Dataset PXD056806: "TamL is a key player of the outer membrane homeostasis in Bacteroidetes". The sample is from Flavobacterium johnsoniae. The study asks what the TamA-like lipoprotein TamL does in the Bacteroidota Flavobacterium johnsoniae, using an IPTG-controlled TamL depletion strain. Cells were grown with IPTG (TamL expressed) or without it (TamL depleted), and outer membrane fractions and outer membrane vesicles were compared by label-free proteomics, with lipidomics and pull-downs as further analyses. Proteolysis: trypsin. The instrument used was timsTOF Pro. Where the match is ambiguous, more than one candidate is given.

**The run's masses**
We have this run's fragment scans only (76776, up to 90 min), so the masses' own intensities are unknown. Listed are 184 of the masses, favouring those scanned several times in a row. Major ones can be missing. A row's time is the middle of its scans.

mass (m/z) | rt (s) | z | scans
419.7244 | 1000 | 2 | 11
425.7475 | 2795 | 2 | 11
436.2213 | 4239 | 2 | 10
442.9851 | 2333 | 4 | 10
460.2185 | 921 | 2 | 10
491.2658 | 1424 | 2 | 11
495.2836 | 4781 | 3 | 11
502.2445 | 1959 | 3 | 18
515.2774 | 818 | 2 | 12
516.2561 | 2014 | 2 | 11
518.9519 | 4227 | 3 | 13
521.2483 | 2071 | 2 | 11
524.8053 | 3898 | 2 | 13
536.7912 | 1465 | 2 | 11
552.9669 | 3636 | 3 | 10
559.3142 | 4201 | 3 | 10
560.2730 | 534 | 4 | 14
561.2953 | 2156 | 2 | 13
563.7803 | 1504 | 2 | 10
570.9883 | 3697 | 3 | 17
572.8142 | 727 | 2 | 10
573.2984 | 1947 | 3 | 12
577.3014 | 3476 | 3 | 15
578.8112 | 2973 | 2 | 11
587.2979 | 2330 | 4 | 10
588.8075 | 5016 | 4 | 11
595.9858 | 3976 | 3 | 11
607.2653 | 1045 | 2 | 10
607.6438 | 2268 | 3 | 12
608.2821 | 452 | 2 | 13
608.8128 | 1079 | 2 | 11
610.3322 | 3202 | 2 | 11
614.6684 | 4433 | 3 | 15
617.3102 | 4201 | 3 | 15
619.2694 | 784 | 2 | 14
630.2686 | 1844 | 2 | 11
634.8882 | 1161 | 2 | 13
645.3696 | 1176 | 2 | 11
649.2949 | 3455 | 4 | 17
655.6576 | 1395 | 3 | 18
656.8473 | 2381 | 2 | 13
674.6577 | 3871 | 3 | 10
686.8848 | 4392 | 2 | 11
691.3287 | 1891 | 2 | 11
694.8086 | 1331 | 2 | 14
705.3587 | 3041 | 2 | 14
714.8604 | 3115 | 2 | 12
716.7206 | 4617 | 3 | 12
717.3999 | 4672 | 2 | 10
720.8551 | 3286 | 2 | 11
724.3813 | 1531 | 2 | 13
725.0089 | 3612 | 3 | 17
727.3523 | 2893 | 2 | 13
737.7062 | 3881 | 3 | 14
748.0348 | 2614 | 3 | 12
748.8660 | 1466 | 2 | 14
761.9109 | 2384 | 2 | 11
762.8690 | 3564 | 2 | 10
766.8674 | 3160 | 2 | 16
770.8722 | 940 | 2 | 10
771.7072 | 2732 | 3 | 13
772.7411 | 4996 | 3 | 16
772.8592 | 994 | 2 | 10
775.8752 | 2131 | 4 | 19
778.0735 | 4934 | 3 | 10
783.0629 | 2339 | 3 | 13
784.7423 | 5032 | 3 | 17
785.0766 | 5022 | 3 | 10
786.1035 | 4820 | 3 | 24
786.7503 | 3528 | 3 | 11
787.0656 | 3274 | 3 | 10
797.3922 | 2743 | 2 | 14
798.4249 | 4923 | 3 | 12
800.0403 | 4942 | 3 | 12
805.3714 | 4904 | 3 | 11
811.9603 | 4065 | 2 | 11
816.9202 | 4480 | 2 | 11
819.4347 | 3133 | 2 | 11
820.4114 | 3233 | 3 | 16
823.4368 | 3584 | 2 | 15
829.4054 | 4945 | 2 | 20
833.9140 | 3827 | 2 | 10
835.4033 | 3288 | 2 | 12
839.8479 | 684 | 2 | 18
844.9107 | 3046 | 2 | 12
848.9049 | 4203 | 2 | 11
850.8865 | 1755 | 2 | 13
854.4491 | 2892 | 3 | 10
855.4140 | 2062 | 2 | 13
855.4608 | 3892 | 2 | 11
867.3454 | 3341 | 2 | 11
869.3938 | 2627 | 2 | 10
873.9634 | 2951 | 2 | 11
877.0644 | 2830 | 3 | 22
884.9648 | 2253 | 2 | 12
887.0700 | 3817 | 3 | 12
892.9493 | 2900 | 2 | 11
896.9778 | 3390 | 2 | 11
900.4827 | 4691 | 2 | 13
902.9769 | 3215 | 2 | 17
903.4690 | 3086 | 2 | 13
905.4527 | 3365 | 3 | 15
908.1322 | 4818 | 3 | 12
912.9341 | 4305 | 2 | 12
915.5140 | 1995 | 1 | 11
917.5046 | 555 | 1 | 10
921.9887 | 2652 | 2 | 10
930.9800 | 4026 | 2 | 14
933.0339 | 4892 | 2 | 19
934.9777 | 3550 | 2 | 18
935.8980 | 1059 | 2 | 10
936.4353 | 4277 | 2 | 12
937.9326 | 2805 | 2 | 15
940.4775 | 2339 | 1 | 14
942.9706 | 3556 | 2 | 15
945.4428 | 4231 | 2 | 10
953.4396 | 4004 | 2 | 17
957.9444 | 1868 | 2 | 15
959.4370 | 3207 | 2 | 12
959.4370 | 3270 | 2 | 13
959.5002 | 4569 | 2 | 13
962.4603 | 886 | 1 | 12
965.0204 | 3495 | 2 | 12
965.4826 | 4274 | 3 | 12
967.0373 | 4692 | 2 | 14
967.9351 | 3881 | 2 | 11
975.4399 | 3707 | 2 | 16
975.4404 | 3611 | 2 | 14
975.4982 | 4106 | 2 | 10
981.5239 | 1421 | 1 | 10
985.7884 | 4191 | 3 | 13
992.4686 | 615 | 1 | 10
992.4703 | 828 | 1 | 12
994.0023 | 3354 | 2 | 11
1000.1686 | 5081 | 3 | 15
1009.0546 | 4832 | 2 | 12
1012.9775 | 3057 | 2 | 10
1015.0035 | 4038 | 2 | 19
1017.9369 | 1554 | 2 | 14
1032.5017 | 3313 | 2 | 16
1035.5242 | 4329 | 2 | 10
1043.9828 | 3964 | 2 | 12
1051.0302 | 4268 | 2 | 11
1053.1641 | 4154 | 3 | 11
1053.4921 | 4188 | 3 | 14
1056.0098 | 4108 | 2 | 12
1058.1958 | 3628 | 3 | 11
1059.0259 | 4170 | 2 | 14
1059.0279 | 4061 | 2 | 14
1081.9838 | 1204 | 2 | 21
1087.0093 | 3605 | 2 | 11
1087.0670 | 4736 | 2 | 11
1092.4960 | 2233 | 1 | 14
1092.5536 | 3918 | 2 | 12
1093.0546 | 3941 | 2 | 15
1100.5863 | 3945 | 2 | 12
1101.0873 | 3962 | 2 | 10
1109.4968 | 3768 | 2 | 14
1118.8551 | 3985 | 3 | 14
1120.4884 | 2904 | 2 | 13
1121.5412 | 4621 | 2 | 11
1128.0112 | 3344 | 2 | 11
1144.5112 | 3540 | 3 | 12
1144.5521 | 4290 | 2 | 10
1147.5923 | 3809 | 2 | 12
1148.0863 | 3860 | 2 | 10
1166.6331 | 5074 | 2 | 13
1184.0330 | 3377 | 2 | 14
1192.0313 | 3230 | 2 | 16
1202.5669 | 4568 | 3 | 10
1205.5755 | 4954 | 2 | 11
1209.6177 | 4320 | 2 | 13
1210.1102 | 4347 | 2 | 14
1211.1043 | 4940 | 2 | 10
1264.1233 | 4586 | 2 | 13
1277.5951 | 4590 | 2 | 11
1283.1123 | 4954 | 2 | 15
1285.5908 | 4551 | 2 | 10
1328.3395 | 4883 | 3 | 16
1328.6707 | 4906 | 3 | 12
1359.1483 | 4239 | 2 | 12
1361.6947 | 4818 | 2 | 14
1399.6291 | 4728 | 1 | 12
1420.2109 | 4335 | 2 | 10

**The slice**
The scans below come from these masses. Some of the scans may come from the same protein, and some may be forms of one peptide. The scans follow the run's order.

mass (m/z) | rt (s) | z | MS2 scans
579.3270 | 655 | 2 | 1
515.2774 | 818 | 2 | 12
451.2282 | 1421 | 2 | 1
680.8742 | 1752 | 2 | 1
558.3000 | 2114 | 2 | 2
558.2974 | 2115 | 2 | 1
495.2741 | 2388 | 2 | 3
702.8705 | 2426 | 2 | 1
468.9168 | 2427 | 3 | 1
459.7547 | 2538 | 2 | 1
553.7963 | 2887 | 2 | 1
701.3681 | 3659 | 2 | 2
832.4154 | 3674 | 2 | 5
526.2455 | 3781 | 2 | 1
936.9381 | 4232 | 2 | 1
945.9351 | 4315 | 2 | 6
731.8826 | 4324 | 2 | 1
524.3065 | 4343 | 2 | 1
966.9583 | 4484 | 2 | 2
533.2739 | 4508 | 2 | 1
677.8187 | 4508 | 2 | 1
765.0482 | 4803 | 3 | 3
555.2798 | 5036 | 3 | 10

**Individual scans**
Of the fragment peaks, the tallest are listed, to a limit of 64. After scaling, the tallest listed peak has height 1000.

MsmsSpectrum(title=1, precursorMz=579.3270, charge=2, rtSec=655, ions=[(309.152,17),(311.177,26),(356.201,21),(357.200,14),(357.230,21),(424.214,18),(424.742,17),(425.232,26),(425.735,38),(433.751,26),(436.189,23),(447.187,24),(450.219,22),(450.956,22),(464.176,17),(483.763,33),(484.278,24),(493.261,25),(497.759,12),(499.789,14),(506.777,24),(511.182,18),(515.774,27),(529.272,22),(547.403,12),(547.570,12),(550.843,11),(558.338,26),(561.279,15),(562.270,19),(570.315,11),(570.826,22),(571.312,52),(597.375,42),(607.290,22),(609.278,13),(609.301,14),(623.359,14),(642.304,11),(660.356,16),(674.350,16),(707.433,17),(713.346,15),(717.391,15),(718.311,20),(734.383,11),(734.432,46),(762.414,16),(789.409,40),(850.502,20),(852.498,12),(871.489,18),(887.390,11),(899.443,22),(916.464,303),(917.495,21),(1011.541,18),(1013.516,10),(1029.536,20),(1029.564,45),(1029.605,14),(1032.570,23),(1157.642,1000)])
Labelled peaks: 424.21 y3; 561.28 y4; 674.35 y5; 916.46 y8; 1029.54 y9; 484.28 b5; 597.38 b6; 734.43 b7; 424.74 b8++; 1011.54 b9; 899.44 y8-NH3; 450.22 y8-NH3++; 717.39 b7-NH3; 497.76 b9-NH3++; 570.32 p-H2O++; 1157.64 p
Top hit: KIGANIHNYK
Reliability: 0.99
From: L-glutamate gamma-semialdehyde dehydrogenase (SAMN05444388_101152, A0A1M5FX64)

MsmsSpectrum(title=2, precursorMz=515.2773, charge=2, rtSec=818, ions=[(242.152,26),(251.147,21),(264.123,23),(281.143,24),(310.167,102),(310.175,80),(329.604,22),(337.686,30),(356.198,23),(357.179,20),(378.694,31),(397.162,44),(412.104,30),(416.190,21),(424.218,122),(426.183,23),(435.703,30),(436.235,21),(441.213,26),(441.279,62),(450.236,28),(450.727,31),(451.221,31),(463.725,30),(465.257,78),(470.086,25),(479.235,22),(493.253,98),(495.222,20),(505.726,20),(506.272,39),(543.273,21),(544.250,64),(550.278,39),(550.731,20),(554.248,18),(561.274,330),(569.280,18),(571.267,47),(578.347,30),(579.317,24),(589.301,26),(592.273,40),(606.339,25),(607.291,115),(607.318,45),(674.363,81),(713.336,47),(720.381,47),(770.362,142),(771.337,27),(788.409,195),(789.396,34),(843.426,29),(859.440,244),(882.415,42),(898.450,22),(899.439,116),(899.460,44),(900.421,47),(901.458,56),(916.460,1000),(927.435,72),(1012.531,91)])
Compared with scan 1, the neutral mass is about 128.10 Da lighter. The peaks in common include that scan's y3, y4, y5 and y8. Moved by the same mass: scan 1's b7 to 606.34 (b6 here).
Labelled peaks: 310.18 y2; 424.22 y3; 561.27 y4; 281.14 y4++; 674.36 y5; 337.69 y5++; 788.41 y6; 859.44 y7; 916.46 y8; 242.15 b3; 356.20 b4; 606.34 b6; 720.38 b7; 544.25 y4-NH3; 899.44 y8-NH3; 589.30 b6-NH3; 506.27 p-H2O++; 479.24 int(NIHN)
Top hit: IGANIHNYK
Reliability: 0.99
From: L-glutamate gamma-semialdehyde dehydrogenase (SAMN05444388_101152, A0A1M5FX64)

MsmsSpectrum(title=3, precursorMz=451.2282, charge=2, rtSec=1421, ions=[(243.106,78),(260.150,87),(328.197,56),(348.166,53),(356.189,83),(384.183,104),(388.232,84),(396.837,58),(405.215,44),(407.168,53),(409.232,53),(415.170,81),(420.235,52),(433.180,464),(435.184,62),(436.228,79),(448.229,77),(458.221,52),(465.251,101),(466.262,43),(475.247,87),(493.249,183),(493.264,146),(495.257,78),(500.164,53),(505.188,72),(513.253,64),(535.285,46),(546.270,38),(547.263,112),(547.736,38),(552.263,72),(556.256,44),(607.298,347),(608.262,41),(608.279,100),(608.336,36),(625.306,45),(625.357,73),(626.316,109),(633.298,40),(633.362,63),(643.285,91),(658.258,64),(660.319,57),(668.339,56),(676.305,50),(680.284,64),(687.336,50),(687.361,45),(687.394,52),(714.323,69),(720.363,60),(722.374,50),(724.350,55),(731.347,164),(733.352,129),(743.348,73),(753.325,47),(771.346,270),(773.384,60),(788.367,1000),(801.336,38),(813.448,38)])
Compared with scan 2, this peptide measures about 128.10 Da lighter. Shared peaks include scan 2's b4. Moved by the same mass: that scan's y4 to 433.18 (y3 here), y5 to 546.27 (y4 here), y6 to 660.32 (y5 here), y7 to 731.35 (y6 here), y8 to 788.37 (y7 here).
Labelled peaks: 433.18 y3; 546.27 y4; 660.32 y5; 731.35 y6; 788.37 y7; 356.19 b4; 415.17 y3-H2O; 643.29 y5-NH3; 714.32 y6-NH3; 771.35 y7-NH3; 328.20 a4; 243.11 int(GAN); 436.23 int(ANIH)
Top hit: IGANIHNY
Reliability: 0.99
From: L-glutamate gamma-semialdehyde dehydrogenase (SAMN05444388_101152, A0A1M5FX64)

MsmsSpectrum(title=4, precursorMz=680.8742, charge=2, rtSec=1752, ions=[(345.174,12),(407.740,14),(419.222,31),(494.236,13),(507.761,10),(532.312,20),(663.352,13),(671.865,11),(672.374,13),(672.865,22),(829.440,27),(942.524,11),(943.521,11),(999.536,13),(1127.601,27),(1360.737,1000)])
Labelled peaks: 419.22 y4; 532.31 y5; 663.35 y6; 829.44 b8; 942.52 b9; 999.54 b10; 1127.60 b11; 345.17 y3-NH3; 671.87 p-H2O++; 1360.74 p; 943.52 b9 iso1
Top hit: ARINAATMIGQSK
Reliability: 0.90
From: L-glutamate gamma-semialdehyde dehydrogenase (SAMN05444388_101152, A0A1M5FX64)

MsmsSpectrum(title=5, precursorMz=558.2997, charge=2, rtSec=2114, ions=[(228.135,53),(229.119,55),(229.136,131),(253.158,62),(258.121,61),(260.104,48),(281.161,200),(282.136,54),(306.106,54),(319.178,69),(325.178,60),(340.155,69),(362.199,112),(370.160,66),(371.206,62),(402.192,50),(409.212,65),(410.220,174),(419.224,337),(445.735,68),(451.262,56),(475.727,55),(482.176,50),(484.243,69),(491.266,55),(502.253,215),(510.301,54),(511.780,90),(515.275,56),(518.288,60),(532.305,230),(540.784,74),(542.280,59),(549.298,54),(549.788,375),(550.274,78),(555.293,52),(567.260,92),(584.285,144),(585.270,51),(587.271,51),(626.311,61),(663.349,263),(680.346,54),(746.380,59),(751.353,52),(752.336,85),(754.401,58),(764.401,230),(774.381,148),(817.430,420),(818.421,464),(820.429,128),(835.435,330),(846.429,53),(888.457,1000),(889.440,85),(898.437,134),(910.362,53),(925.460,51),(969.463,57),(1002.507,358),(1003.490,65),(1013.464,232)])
Labelled peaks: no ion series assigned
Top hit: none found

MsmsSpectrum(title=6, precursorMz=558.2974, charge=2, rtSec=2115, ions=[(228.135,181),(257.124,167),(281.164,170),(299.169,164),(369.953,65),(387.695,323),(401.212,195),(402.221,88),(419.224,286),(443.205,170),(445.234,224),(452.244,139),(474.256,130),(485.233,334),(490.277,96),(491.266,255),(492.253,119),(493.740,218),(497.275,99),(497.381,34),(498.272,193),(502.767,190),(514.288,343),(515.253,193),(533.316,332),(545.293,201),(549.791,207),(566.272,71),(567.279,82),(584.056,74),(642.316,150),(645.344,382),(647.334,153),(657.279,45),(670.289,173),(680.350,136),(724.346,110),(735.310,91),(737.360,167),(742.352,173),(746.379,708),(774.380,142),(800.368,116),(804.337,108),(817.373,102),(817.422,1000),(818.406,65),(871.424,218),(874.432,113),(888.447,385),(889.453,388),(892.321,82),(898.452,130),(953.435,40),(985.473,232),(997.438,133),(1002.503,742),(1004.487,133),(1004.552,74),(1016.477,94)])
Labelled peaks: 401.21 y4; 645.34 y6; 746.38 y7; 817.42 y8; 888.45 y9; 1002.50 y10; 228.14 b2; 299.17 b3; 497.28 y5-NH3; 871.42 y9-NH3; 985.47 y10-NH3; 281.16 b3-H2O; 549.79 p-NH3++; 257.12 int(NAA); 889.45 y9 iso1
Top hit: INAATMIGQS(-h2o)K
Reliability: 0.75
Other contenders: INAAT(-h2o)MIGQSK (0.10)
From: L-glutamate gamma-semialdehyde dehydrogenase (SAMN05444388_101152, A0A1M5FX64), if the peptide is right

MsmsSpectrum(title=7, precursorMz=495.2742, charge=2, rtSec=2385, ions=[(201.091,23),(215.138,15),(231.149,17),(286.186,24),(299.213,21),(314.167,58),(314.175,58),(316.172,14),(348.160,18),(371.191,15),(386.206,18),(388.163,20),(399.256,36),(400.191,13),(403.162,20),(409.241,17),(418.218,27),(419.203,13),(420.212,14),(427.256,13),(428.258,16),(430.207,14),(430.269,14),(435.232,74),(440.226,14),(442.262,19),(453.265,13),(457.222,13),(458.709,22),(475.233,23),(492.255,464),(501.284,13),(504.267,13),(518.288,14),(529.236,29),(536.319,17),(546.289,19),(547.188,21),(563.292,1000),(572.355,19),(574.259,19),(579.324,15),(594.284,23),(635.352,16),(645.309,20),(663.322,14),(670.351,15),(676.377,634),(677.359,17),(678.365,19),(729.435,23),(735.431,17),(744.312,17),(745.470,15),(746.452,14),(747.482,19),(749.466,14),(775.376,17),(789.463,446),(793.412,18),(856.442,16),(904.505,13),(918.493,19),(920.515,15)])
Labelled peaks: 435.23 y3; 492.26 y4; 563.29 y5; 676.38 y6; 789.46 y7; 918.49 y8; 201.09 b2; 314.18 b3; 427.26 b4; 475.23 y4-NH3; 409.24 b4-H2O
Top hit: AELIAGPYR
Reliability: 0.99
From: L-glutamate gamma-semialdehyde dehydrogenase (SAMN05444388_101152, A0A1M5FX64)

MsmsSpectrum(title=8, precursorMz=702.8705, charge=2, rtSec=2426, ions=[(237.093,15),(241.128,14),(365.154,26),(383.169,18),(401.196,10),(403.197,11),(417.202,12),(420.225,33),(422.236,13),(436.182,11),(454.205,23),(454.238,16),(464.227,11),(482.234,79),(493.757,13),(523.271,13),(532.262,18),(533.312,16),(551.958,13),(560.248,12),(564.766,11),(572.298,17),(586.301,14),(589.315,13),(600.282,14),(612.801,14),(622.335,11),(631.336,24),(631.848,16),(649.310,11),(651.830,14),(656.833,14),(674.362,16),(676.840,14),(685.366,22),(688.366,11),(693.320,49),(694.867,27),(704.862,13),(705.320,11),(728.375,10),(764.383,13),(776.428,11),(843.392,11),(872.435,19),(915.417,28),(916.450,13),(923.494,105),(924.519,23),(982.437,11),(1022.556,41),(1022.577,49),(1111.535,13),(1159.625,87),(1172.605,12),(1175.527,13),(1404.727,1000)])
Labelled peaks: 420.23 y3; 533.31 y4; 776.43 y6; 923.49 y7; 1022.58 y8; 1159.63 y9; 674.36 y11++; 383.17 b4; 482.23 b5; 872.44 b8; 586.30 b10++; 403.20 y3-NH3; 622.34 y10-NH3++; 365.15 b4-H2O; 464.23 b5-H2O; 1404.73 p
Top hit: GSTHVFKDIWSK
Reliability: 0.99
From: L-glutamate gamma-semialdehyde dehydrogenase (SAMN05444388_101152, A0A1M5FX64)

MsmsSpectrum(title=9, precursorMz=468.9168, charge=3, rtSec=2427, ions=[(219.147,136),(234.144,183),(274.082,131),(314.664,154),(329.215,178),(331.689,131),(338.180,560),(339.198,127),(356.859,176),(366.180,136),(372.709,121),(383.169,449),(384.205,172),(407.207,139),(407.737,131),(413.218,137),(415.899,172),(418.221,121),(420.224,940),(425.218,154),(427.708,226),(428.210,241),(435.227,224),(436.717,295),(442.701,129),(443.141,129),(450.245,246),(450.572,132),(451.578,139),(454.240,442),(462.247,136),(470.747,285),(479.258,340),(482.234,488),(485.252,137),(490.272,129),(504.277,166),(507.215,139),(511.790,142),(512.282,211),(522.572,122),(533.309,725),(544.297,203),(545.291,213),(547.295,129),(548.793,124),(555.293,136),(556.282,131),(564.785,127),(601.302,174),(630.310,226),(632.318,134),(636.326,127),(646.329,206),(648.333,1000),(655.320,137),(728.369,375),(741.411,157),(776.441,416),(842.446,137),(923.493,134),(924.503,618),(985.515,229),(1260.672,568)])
Same neutral mass as scan 8, in a different charge state and at about the same time. Recurring here: scan 8's b4, b5, y3, y4, y6 and y7.
Labelled peaks: 234.14 y2; 420.22 y3; 533.31 y4; 648.33 y5; 776.44 y6; 923.49 y7; 462.25 y7++; 511.79 y8++; 1260.67 y10; 383.17 b4; 482.23 b5; 436.72 b8++; 985.52 b9; 427.71 b8-H2O++; 428.21 b8-NH3++; 454.24 a5; 338.18 int(THV); 384.21 int(HVF); 485.25 int(THVF)
Top hit: GSTHVFKDIWSK
Reliability: 0.99
From: L-glutamate gamma-semialdehyde dehydrogenase (SAMN05444388_101152, A0A1M5FX64)

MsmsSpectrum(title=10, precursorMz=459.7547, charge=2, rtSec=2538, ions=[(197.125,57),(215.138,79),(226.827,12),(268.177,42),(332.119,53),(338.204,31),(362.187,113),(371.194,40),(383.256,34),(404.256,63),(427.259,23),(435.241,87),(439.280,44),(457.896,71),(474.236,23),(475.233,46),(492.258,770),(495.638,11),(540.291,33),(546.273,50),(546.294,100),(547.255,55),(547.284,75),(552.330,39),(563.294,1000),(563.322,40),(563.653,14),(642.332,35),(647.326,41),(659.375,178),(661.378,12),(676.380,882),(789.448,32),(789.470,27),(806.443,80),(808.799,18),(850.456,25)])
Compared with scan 7, the neutral mass is about 71.04 Da lighter. Shared peaks include scan 7's y3, y4, y5, y6 and y7.
Labelled peaks: 435.24 y3; 492.26 y4; 563.29 y5; 676.38 y6; 789.47 y7; 427.26 b4; 475.23 y4-NH3; 546.27 y5-NH3; 338.20 b3-H2O; 563.32 b6-H2O; 215.14 a2
Top hit: ELIAGPYR
Reliability: 0.99
From: L-glutamate gamma-semialdehyde dehydrogenase (SAMN05444388_101152, A0A1M5FX64)

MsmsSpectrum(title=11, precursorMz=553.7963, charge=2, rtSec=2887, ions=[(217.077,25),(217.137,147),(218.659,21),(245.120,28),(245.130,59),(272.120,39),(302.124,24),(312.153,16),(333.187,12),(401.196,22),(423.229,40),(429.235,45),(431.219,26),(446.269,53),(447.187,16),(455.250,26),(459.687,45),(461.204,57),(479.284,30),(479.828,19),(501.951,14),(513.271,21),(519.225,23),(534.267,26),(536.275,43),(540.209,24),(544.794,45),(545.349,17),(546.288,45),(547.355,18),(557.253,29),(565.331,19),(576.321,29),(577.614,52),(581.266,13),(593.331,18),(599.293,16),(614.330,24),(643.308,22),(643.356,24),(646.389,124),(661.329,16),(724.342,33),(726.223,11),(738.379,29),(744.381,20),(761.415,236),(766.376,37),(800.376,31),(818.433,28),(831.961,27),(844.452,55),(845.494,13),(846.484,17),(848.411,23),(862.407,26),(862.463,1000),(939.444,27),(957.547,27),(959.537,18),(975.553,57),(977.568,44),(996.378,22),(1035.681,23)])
Labelled peaks: 333.19 y3; 446.27 y4; 545.35 y5; 646.39 y6; 761.42 y7; 862.46 y8; 975.55 y9; 245.13 b2; 461.20 b4; 661.33 b6; 245.12 y2-NH3; 744.38 y7-NH3; 844.45 y8-H2O; 423.23 y8-NH3++; 957.55 y9-H2O; 643.31 b6-H2O; 217.14 a2; 544.79 p-H2O++; 429.24 int(DTVL)
Top hit: MITDTVLASR
Reliability: 0.99
From: L-glutamate gamma-semialdehyde dehydrogenase (SAMN05444388_101152, A0A1M5FX64)

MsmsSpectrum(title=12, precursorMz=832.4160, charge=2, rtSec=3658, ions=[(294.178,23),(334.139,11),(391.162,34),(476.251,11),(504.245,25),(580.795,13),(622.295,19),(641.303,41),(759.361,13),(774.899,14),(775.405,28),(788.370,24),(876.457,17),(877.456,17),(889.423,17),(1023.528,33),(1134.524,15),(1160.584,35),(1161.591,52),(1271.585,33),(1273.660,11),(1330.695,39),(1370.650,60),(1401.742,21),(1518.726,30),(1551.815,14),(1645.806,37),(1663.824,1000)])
Labelled peaks: 294.18 y2; 775.41 y7; 876.46 y8; 1023.53 y9; 1160.58 y10; 580.80 y10++; 1273.66 y11; 1330.70 y12; 1401.74 y13; 774.90 y14++; 334.14 b3; 391.16 b4; 504.25 b5; 641.30 b6; 788.37 b7; 889.42 b8; 1134.52 b11; 1271.59 b12; 1370.65 b13; 759.36 b14++; 476.25 a5; 1663.82 p; 877.46 y8 iso1
Top hit: DFAGIHFTGSTHVFK
Reliability: 0.99
From: L-glutamate gamma-semialdehyde dehydrogenase (SAMN05444388_101152, A0A1M5FX64)

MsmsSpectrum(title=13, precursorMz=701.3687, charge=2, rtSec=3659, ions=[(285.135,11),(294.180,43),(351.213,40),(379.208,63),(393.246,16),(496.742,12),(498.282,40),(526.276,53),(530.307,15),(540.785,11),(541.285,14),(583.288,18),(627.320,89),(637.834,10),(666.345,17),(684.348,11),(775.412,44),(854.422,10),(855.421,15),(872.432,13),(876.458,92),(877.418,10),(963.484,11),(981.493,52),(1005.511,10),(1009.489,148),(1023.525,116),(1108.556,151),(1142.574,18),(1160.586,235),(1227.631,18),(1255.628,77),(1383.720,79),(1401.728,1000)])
Relative to scan 12, the neutral mass is about 262.09 Da lighter. Recurring here: that scan's y2, y7, y8, y9 and y10. Shifted by that mass: scan 12's b6 to 379.21 (b4 here), b7 to 526.28 (b5 here), b8 to 627.32 (b6 here), b11 to 872.43 (b9 here), b12 to 1009.49 (b10 here).
Labelled peaks: 294.18 y2; 393.25 y3; 530.31 y4; 775.41 y7; 876.46 y8; 1023.53 y9; 1160.59 y10; 379.21 b4; 526.28 b5; 627.32 b6; 684.35 b7; 872.43 b9; 1009.49 b10; 1108.56 b11; 1255.63 b12; 1005.51 y9-H2O; 1142.57 y10-H2O; 666.35 b7-H2O; 854.42 b9-H2O; 351.21 a4; 498.28 a5; 981.49 a10; 1227.63 a12; 1401.73 p; 285.14 int(HF)
Top hit: AGIHFTGSTHVFK
Reliability: 0.99
From: L-glutamate gamma-semialdehyde dehydrogenase (SAMN05444388_101152, A0A1M5FX64)

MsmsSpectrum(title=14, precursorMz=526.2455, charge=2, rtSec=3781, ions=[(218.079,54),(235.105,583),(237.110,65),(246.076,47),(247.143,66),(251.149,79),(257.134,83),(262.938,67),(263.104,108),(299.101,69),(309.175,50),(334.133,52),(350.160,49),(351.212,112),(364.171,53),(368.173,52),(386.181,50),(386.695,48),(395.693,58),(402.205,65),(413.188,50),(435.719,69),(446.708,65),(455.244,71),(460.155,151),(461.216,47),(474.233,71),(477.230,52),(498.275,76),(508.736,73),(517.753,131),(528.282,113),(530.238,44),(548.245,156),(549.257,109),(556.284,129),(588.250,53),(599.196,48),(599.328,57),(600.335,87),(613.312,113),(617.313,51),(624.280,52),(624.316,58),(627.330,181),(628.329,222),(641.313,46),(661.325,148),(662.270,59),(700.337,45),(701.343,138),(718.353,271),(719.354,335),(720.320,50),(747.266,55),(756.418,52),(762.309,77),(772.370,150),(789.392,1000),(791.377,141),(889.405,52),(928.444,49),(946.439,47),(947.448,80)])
Relative to scan 12, this peptide measures about 612.34 Da lighter. Recurring here: that scan's b3, b6 and b8. Shifted by that mass: scan 12's y10 to 548.25 (y5 here), y11 to 661.33 (y6 here), y12 to 718.35 (y7 here), y13 to 789.39 (y8 here).
Labelled peaks: 548.25 y5; 661.33 y6; 718.35 y7; 789.39 y8; 263.10 b2; 334.13 b3; 641.31 b6; 889.41 b8; 946.44 b9; 530.24 y5-H2O; 700.34 y7-H2O; 928.44 b9-H2O; 235.11 a2; 613.31 a6; 368.17 int(HFT-H2O); 386.18 int(HFT)
Top hit: DFAGIHFTGS
Reliability: 0.99
From: L-glutamate gamma-semialdehyde dehydrogenase (SAMN05444388_101152, A0A1M5FX64)

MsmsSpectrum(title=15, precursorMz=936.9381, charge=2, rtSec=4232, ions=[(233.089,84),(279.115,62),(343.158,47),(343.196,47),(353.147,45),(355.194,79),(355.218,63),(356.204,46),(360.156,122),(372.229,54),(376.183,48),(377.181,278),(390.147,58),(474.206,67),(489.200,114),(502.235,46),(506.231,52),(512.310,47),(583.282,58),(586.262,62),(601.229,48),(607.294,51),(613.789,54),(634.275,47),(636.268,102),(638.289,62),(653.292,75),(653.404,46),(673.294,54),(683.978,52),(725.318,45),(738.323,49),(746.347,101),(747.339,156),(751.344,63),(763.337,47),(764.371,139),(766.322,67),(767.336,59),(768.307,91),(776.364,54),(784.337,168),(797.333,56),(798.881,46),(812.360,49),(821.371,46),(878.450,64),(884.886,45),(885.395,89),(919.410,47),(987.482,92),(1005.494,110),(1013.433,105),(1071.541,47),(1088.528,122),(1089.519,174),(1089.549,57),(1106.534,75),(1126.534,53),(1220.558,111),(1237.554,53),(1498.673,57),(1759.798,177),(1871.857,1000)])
Labelled peaks: 372.23 y3; 747.34 y6; 1089.52 y9; 1220.56 y10; 377.18 b3; 506.23 b4; 653.29 b5; 784.34 b6; 885.40 b7; 1013.43 b8; 1126.53 b9; 355.19 y3-NH3; 360.16 b3-NH3; 489.20 b4-NH3; 636.27 b5-NH3; 766.32 b6-H2O; 502.24 int(QIYN(-nh3))
Top hit: YNVEFMTQIYN(-nh3)DQPK
Reliability: 0.20
Other contenders: YNVEFMTQ(-nh3)IYNDQPK (0.05)
From: L-glutamate gamma-semialdehyde dehydrogenase (SAMN05444388_101152, A0A1M5FX64), if the peptide is right

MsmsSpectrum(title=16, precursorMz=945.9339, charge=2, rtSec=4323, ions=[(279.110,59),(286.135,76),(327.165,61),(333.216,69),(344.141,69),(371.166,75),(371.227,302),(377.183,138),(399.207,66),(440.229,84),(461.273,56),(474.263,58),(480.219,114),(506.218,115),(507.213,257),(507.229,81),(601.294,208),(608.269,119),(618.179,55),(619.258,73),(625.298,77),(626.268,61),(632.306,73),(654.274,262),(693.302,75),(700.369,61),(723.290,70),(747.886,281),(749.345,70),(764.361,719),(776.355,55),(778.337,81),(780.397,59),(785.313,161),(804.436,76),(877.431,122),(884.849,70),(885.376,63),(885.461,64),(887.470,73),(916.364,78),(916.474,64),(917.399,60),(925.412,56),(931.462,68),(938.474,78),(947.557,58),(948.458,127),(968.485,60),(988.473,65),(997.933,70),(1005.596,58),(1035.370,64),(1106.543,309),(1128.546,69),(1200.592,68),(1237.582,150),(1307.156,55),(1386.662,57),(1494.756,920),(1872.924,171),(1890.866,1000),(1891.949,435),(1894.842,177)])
Labelled peaks: 601.29 y5; 764.36 y6; 877.43 y7; 1106.54 y9; 1237.58 y10; 507.21 b4; 654.27 b5; 785.31 b6; 988.47 y8-NH3; 344.14 int(N(deam)VE); 506.22 int(IYND); 507.23 int(VEFM)
Top hit: YN(deam)VEFMTQIYNDQPK
Reliability: 0.65
From: L-glutamate gamma-semialdehyde dehydrogenase (SAMN05444388_101152, A0A1M5FX64), if the peptide is right

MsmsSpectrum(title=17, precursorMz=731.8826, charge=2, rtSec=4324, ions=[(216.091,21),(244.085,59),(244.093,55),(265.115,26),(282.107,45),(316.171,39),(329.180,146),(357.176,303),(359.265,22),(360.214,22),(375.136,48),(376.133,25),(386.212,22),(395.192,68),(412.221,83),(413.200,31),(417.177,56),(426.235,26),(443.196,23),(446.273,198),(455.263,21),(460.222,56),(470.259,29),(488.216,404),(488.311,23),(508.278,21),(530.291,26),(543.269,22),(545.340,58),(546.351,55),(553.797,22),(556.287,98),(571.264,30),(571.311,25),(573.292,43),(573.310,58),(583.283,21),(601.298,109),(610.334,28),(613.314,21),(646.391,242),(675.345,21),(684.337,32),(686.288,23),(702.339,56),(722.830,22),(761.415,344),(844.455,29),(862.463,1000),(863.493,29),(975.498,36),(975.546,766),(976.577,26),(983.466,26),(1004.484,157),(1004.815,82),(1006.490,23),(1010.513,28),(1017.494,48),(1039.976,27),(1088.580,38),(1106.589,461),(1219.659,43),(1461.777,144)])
Against scan 11, this peptide measures about 356.17 Da heavier. Recurring here: that scan's y4, y5, y6, y7, y8 and y9. Moved by the same mass: scan 11's b2 to 601.30 (b6 here), b6 to 1017.49 (b10 here).
Labelled peaks: 446.27 y4; 545.34 y5; 646.39 y6; 761.42 y7; 862.46 y8; 975.55 y9; 1106.59 y10; 553.80 y10++; 1219.66 y11; 610.33 y11++; 244.09 b3; 357.18 b4; 488.22 b5; 601.30 b6; 1017.49 b10; 844.46 y8-H2O; 1088.58 y10-H2O; 583.28 b6-H2O; 684.34 b7-H2O; 329.18 a4; 460.22 a5; 573.31 a6; 316.17 int(ALM)
Top hit: GDALMITDTVLASR
Reliability: 0.99
From: L-glutamate gamma-semialdehyde dehydrogenase (SAMN05444388_101152, A0A1M5FX64)

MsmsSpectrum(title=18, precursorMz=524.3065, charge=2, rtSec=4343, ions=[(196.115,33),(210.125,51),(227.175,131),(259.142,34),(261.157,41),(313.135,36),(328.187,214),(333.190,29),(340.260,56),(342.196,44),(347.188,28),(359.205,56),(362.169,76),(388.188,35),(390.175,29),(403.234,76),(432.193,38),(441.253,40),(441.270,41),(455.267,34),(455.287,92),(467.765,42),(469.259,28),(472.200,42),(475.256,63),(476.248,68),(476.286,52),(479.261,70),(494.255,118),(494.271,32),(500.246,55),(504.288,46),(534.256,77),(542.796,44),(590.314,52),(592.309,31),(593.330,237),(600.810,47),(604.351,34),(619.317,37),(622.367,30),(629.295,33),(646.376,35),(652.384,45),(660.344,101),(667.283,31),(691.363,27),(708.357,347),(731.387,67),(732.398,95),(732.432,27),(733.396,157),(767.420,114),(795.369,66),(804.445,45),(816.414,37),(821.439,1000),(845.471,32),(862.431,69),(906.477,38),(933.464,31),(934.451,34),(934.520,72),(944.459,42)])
Labelled peaks: 347.19 y3; 494.26 y4; 593.33 y5; 708.36 y6; 821.44 y7; 934.52 y8; 467.77 y8++; 227.18 b2; 340.26 b3; 455.29 b4; 476.25 y4-H2O; 328.19 int(IDV); 362.17 int(DVF); 441.27 int(IIDV); 475.26 int(IDVF)
Top hit: IIIDVFKEA
Reliability: 0.99
From: L-glutamate gamma-semialdehyde dehydrogenase (SAMN05444388_101152, A0A1M5FX64)

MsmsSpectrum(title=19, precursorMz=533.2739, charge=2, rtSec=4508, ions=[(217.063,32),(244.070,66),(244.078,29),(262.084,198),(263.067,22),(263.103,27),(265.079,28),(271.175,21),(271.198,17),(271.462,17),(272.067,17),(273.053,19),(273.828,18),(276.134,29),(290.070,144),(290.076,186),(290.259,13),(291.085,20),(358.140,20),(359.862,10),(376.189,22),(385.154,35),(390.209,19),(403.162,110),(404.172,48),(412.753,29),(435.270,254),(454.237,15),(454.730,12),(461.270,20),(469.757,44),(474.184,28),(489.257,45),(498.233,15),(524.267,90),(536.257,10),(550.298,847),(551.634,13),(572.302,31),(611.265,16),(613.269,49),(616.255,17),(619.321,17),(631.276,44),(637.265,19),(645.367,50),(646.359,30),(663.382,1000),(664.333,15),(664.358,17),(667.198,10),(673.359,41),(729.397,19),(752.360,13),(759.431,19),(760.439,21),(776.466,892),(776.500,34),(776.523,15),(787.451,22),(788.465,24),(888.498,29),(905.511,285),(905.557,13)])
Labelled peaks: 435.27 y3; 550.30 y4; 663.38 y5; 776.47 y6; 905.51 y7; 290.08 b2; 403.16 b3; 631.28 b5; 271.18 y2-NH3; 645.37 y5-H2O; 646.36 y5-NH3; 759.43 y6-NH3; 272.07 b2-H2O; 385.15 b3-H2O; 498.23 b4-H2O; 613.27 b5-H2O; 262.08 a2; 524.27 p-H2O++; 263.10 int(DF); 376.19 int(IDF)
Top hit: C(cam)ELIDFLR
Reliability: 0.99
From: L-glutamate gamma-semialdehyde dehydrogenase (SAMN05444388_101152, A0A1M5FX64)

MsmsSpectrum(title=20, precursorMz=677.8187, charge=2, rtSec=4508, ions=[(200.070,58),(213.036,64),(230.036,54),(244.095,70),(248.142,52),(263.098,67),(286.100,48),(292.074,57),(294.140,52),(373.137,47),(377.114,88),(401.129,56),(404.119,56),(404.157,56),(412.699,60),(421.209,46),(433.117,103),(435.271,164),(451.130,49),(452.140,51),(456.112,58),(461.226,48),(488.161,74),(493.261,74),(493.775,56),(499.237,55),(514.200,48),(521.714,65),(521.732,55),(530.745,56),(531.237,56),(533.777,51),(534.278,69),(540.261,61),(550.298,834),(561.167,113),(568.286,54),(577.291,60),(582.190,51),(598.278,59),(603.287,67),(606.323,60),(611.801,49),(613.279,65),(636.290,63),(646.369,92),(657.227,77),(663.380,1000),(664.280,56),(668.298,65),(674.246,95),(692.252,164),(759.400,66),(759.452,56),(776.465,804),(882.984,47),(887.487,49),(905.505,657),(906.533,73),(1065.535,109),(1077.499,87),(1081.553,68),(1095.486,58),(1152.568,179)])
Against scan 19, the neutral mass is about 289.09 Da heavier. The peaks in common include scan 19's y3, y4, y5, y6 and y7. Moved by the same mass: scan 19's b3 to 692.25 (b6 here).
Labelled peaks: 435.27 y3; 550.30 y4; 663.38 y5; 776.47 y6; 905.51 y7; 1065.54 y8; 1152.57 y9; 692.25 b6; 674.25 b6-H2O; 377.11 int(SC(cam)E)
Top hit: DSSC(cam)ELIDFLR
Reliability: 0.99
From: L-glutamate gamma-semialdehyde dehydrogenase (SAMN05444388_101152, A0A1M5FX64)

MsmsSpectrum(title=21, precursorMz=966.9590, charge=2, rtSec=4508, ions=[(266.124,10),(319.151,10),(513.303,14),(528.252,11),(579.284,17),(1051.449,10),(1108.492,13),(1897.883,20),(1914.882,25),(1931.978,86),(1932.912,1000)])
Labelled peaks: 266.12 b2; 579.28 b5; 319.15 b3-H2O; 1932.91 p
Top hit: HQAEIDSSC(cam)ELIDFLR
Reliability: 0.60
From: L-glutamate gamma-semialdehyde dehydrogenase (SAMN05444388_101152, A0A1M5FX64), if the peptide is right

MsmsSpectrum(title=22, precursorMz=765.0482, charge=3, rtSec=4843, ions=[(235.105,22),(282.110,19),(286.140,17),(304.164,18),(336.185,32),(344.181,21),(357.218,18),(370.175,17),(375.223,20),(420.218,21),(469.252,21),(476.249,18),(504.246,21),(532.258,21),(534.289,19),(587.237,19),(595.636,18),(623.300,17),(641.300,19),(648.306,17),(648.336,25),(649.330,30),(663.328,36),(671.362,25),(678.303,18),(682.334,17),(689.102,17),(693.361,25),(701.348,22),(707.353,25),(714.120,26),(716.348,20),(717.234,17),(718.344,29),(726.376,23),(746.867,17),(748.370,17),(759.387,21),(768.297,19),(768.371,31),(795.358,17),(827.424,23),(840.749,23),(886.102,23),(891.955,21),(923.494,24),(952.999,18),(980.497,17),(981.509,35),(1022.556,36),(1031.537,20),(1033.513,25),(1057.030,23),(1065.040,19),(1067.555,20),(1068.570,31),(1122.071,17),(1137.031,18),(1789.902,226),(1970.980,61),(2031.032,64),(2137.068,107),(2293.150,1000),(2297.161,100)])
Against scan 12, the neutral mass is about 629.31 Da heavier. Recurring here: scan 12's b5 and b6. Shifted by that mass: that scan's y2 to 923.49 (y7 here), y10 to 1789.90 (y15 here), y13 to 2031.03 (y18 here).
Labelled peaks: 420.22 y3; 648.34 y5; 923.49 y7; 1022.56 y8; 1789.90 y15; 980.50 y17++; 2031.03 y18; 504.25 b5; 641.30 b6; 623.30 b6-H2O; 235.11 a2; 476.25 a5; 759.39 p-NH3+++
Top hit: DFAGIHFTGSTHVFKDIWSK
Reliability: 0.90
From: L-glutamate gamma-semialdehyde dehydrogenase (SAMN05444388_101152, A0A1M5FX64)

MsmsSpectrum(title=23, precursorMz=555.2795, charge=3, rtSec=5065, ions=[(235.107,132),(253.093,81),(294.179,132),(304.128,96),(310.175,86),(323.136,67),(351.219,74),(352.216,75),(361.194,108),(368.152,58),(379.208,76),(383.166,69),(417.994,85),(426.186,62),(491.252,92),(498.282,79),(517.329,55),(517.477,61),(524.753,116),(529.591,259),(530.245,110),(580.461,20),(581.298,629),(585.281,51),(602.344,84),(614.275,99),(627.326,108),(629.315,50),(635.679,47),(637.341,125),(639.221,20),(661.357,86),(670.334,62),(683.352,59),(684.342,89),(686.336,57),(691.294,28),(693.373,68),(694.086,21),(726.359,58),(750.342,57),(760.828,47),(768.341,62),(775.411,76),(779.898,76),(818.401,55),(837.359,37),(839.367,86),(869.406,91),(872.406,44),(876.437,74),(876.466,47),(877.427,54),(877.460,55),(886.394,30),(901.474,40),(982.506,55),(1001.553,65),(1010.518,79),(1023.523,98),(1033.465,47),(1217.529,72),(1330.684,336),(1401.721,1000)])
Same neutral mass as scan 12, at another charge, but 23 min later. Recurring here: that scan's y2, y7, y8, y9, y12 and y13.
Labelled peaks: 294.18 y2; 775.41 y7; 876.47 y8; 1023.52 y9; 637.34 y11++; 1330.68 y12; 1401.72 y13; 1033.47 b10; 379.21 y7-H2O++; 235.11 a2; 383.17 int(GSTH)
Top hit: DFAGIHFTGSTHVFK
Reliability: 0.99
From: L-glutamate gamma-semialdehyde dehydrogenase (SAMN05444388_101152, A0A1M5FX64)

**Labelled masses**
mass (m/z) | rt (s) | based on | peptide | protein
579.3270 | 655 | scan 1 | KIGANIHNYK | L-glutamate gamma-semialdehyde dehydrogenase (A0A1M5FX64)
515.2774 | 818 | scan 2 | IGANIHNYK | L-glutamate gamma-semialdehyde dehydrogenase (A0A1M5FX64)
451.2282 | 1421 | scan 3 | IGANIHNY | L-glutamate gamma-semialdehyde dehydrogenase (A0A1M5FX64)
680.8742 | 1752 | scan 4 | ARINAATMIGQSK | L-glutamate gamma-semialdehyde dehydrogenase (A0A1M5FX64)
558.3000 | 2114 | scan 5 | unassigned | -
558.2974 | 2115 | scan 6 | INAATMIGQS(-h2o)K (uncertain) | L-glutamate gamma-semialdehyde dehydrogenase (A0A1M5FX64), if the peptide is right
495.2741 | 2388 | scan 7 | AELIAGPYR | L-glutamate gamma-semialdehyde dehydrogenase (A0A1M5FX64)
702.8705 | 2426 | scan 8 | GSTHVFKDIWSK | L-glutamate gamma-semialdehyde dehydrogenase (A0A1M5FX64)
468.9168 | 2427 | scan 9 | GSTHVFKDIWSK | L-glutamate gamma-semialdehyde dehydrogenase (A0A1M5FX64)
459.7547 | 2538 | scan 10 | ELIAGPYR | L-glutamate gamma-semialdehyde dehydrogenase (A0A1M5FX64)
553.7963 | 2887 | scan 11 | MITDTVLASR | L-glutamate gamma-semialdehyde dehydrogenase (A0A1M5FX64)
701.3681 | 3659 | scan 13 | AGIHFTGSTHVFK | L-glutamate gamma-semialdehyde dehydrogenase (A0A1M5FX64)
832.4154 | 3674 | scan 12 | DFAGIHFTGSTHVFK | L-glutamate gamma-semialdehyde dehydrogenase (A0A1M5FX64)
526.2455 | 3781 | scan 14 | DFAGIHFTGS | L-glutamate gamma-semialdehyde dehydrogenase (A0A1M5FX64)
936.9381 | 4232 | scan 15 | YNVEFMTQIYN(-nh3)DQPK (only a guess) | L-glutamate gamma-semialdehyde dehydrogenase (A0A1M5FX64), if the peptide is right
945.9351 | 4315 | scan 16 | YN(deam)VEFMTQIYNDQPK (uncertain) | L-glutamate gamma-semialdehyde dehydrogenase (A0A1M5FX64), if the peptide is right
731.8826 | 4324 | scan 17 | GDALMITDTVLASR | L-glutamate gamma-semialdehyde dehydrogenase (A0A1M5FX64)
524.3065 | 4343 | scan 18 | IIIDVFKEA | L-glutamate gamma-semialdehyde dehydrogenase (A0A1M5FX64)
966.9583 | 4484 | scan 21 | HQAEIDSSC(cam)ELIDFLR (uncertain) | L-glutamate gamma-semialdehyde dehydrogenase (A0A1M5FX64), if the peptide is right
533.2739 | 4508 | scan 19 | C(cam)ELIDFLR | L-glutamate gamma-semialdehyde dehydrogenase (A0A1M5FX64)
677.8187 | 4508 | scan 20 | DSSC(cam)ELIDFLR | L-glutamate gamma-semialdehyde dehydrogenase (A0A1M5FX64)
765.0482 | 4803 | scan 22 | DFAGIHFTGSTHVFKDIWSK | L-glutamate gamma-semialdehyde dehydrogenase (A0A1M5FX64)
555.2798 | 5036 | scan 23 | DFAGIHFTGSTHVFK | L-glutamate gamma-semialdehyde dehydrogenase (A0A1M5FX64)

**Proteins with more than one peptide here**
- Scans 1, 2, 3, 4, 7, 8, 9, 10, 11, 12, 13, 14, 17, 18, 19, 20, 22 and 23: 16 peptides of L-glutamate gamma-semialdehyde dehydrogenase (SAMN05444388_101152, A0A1M5FX64). These scans cover residues 111-132, 140-150, 223-231 and 243-285 of its 541 residues. Scans 6, 15, 16 and 21 may belong here too.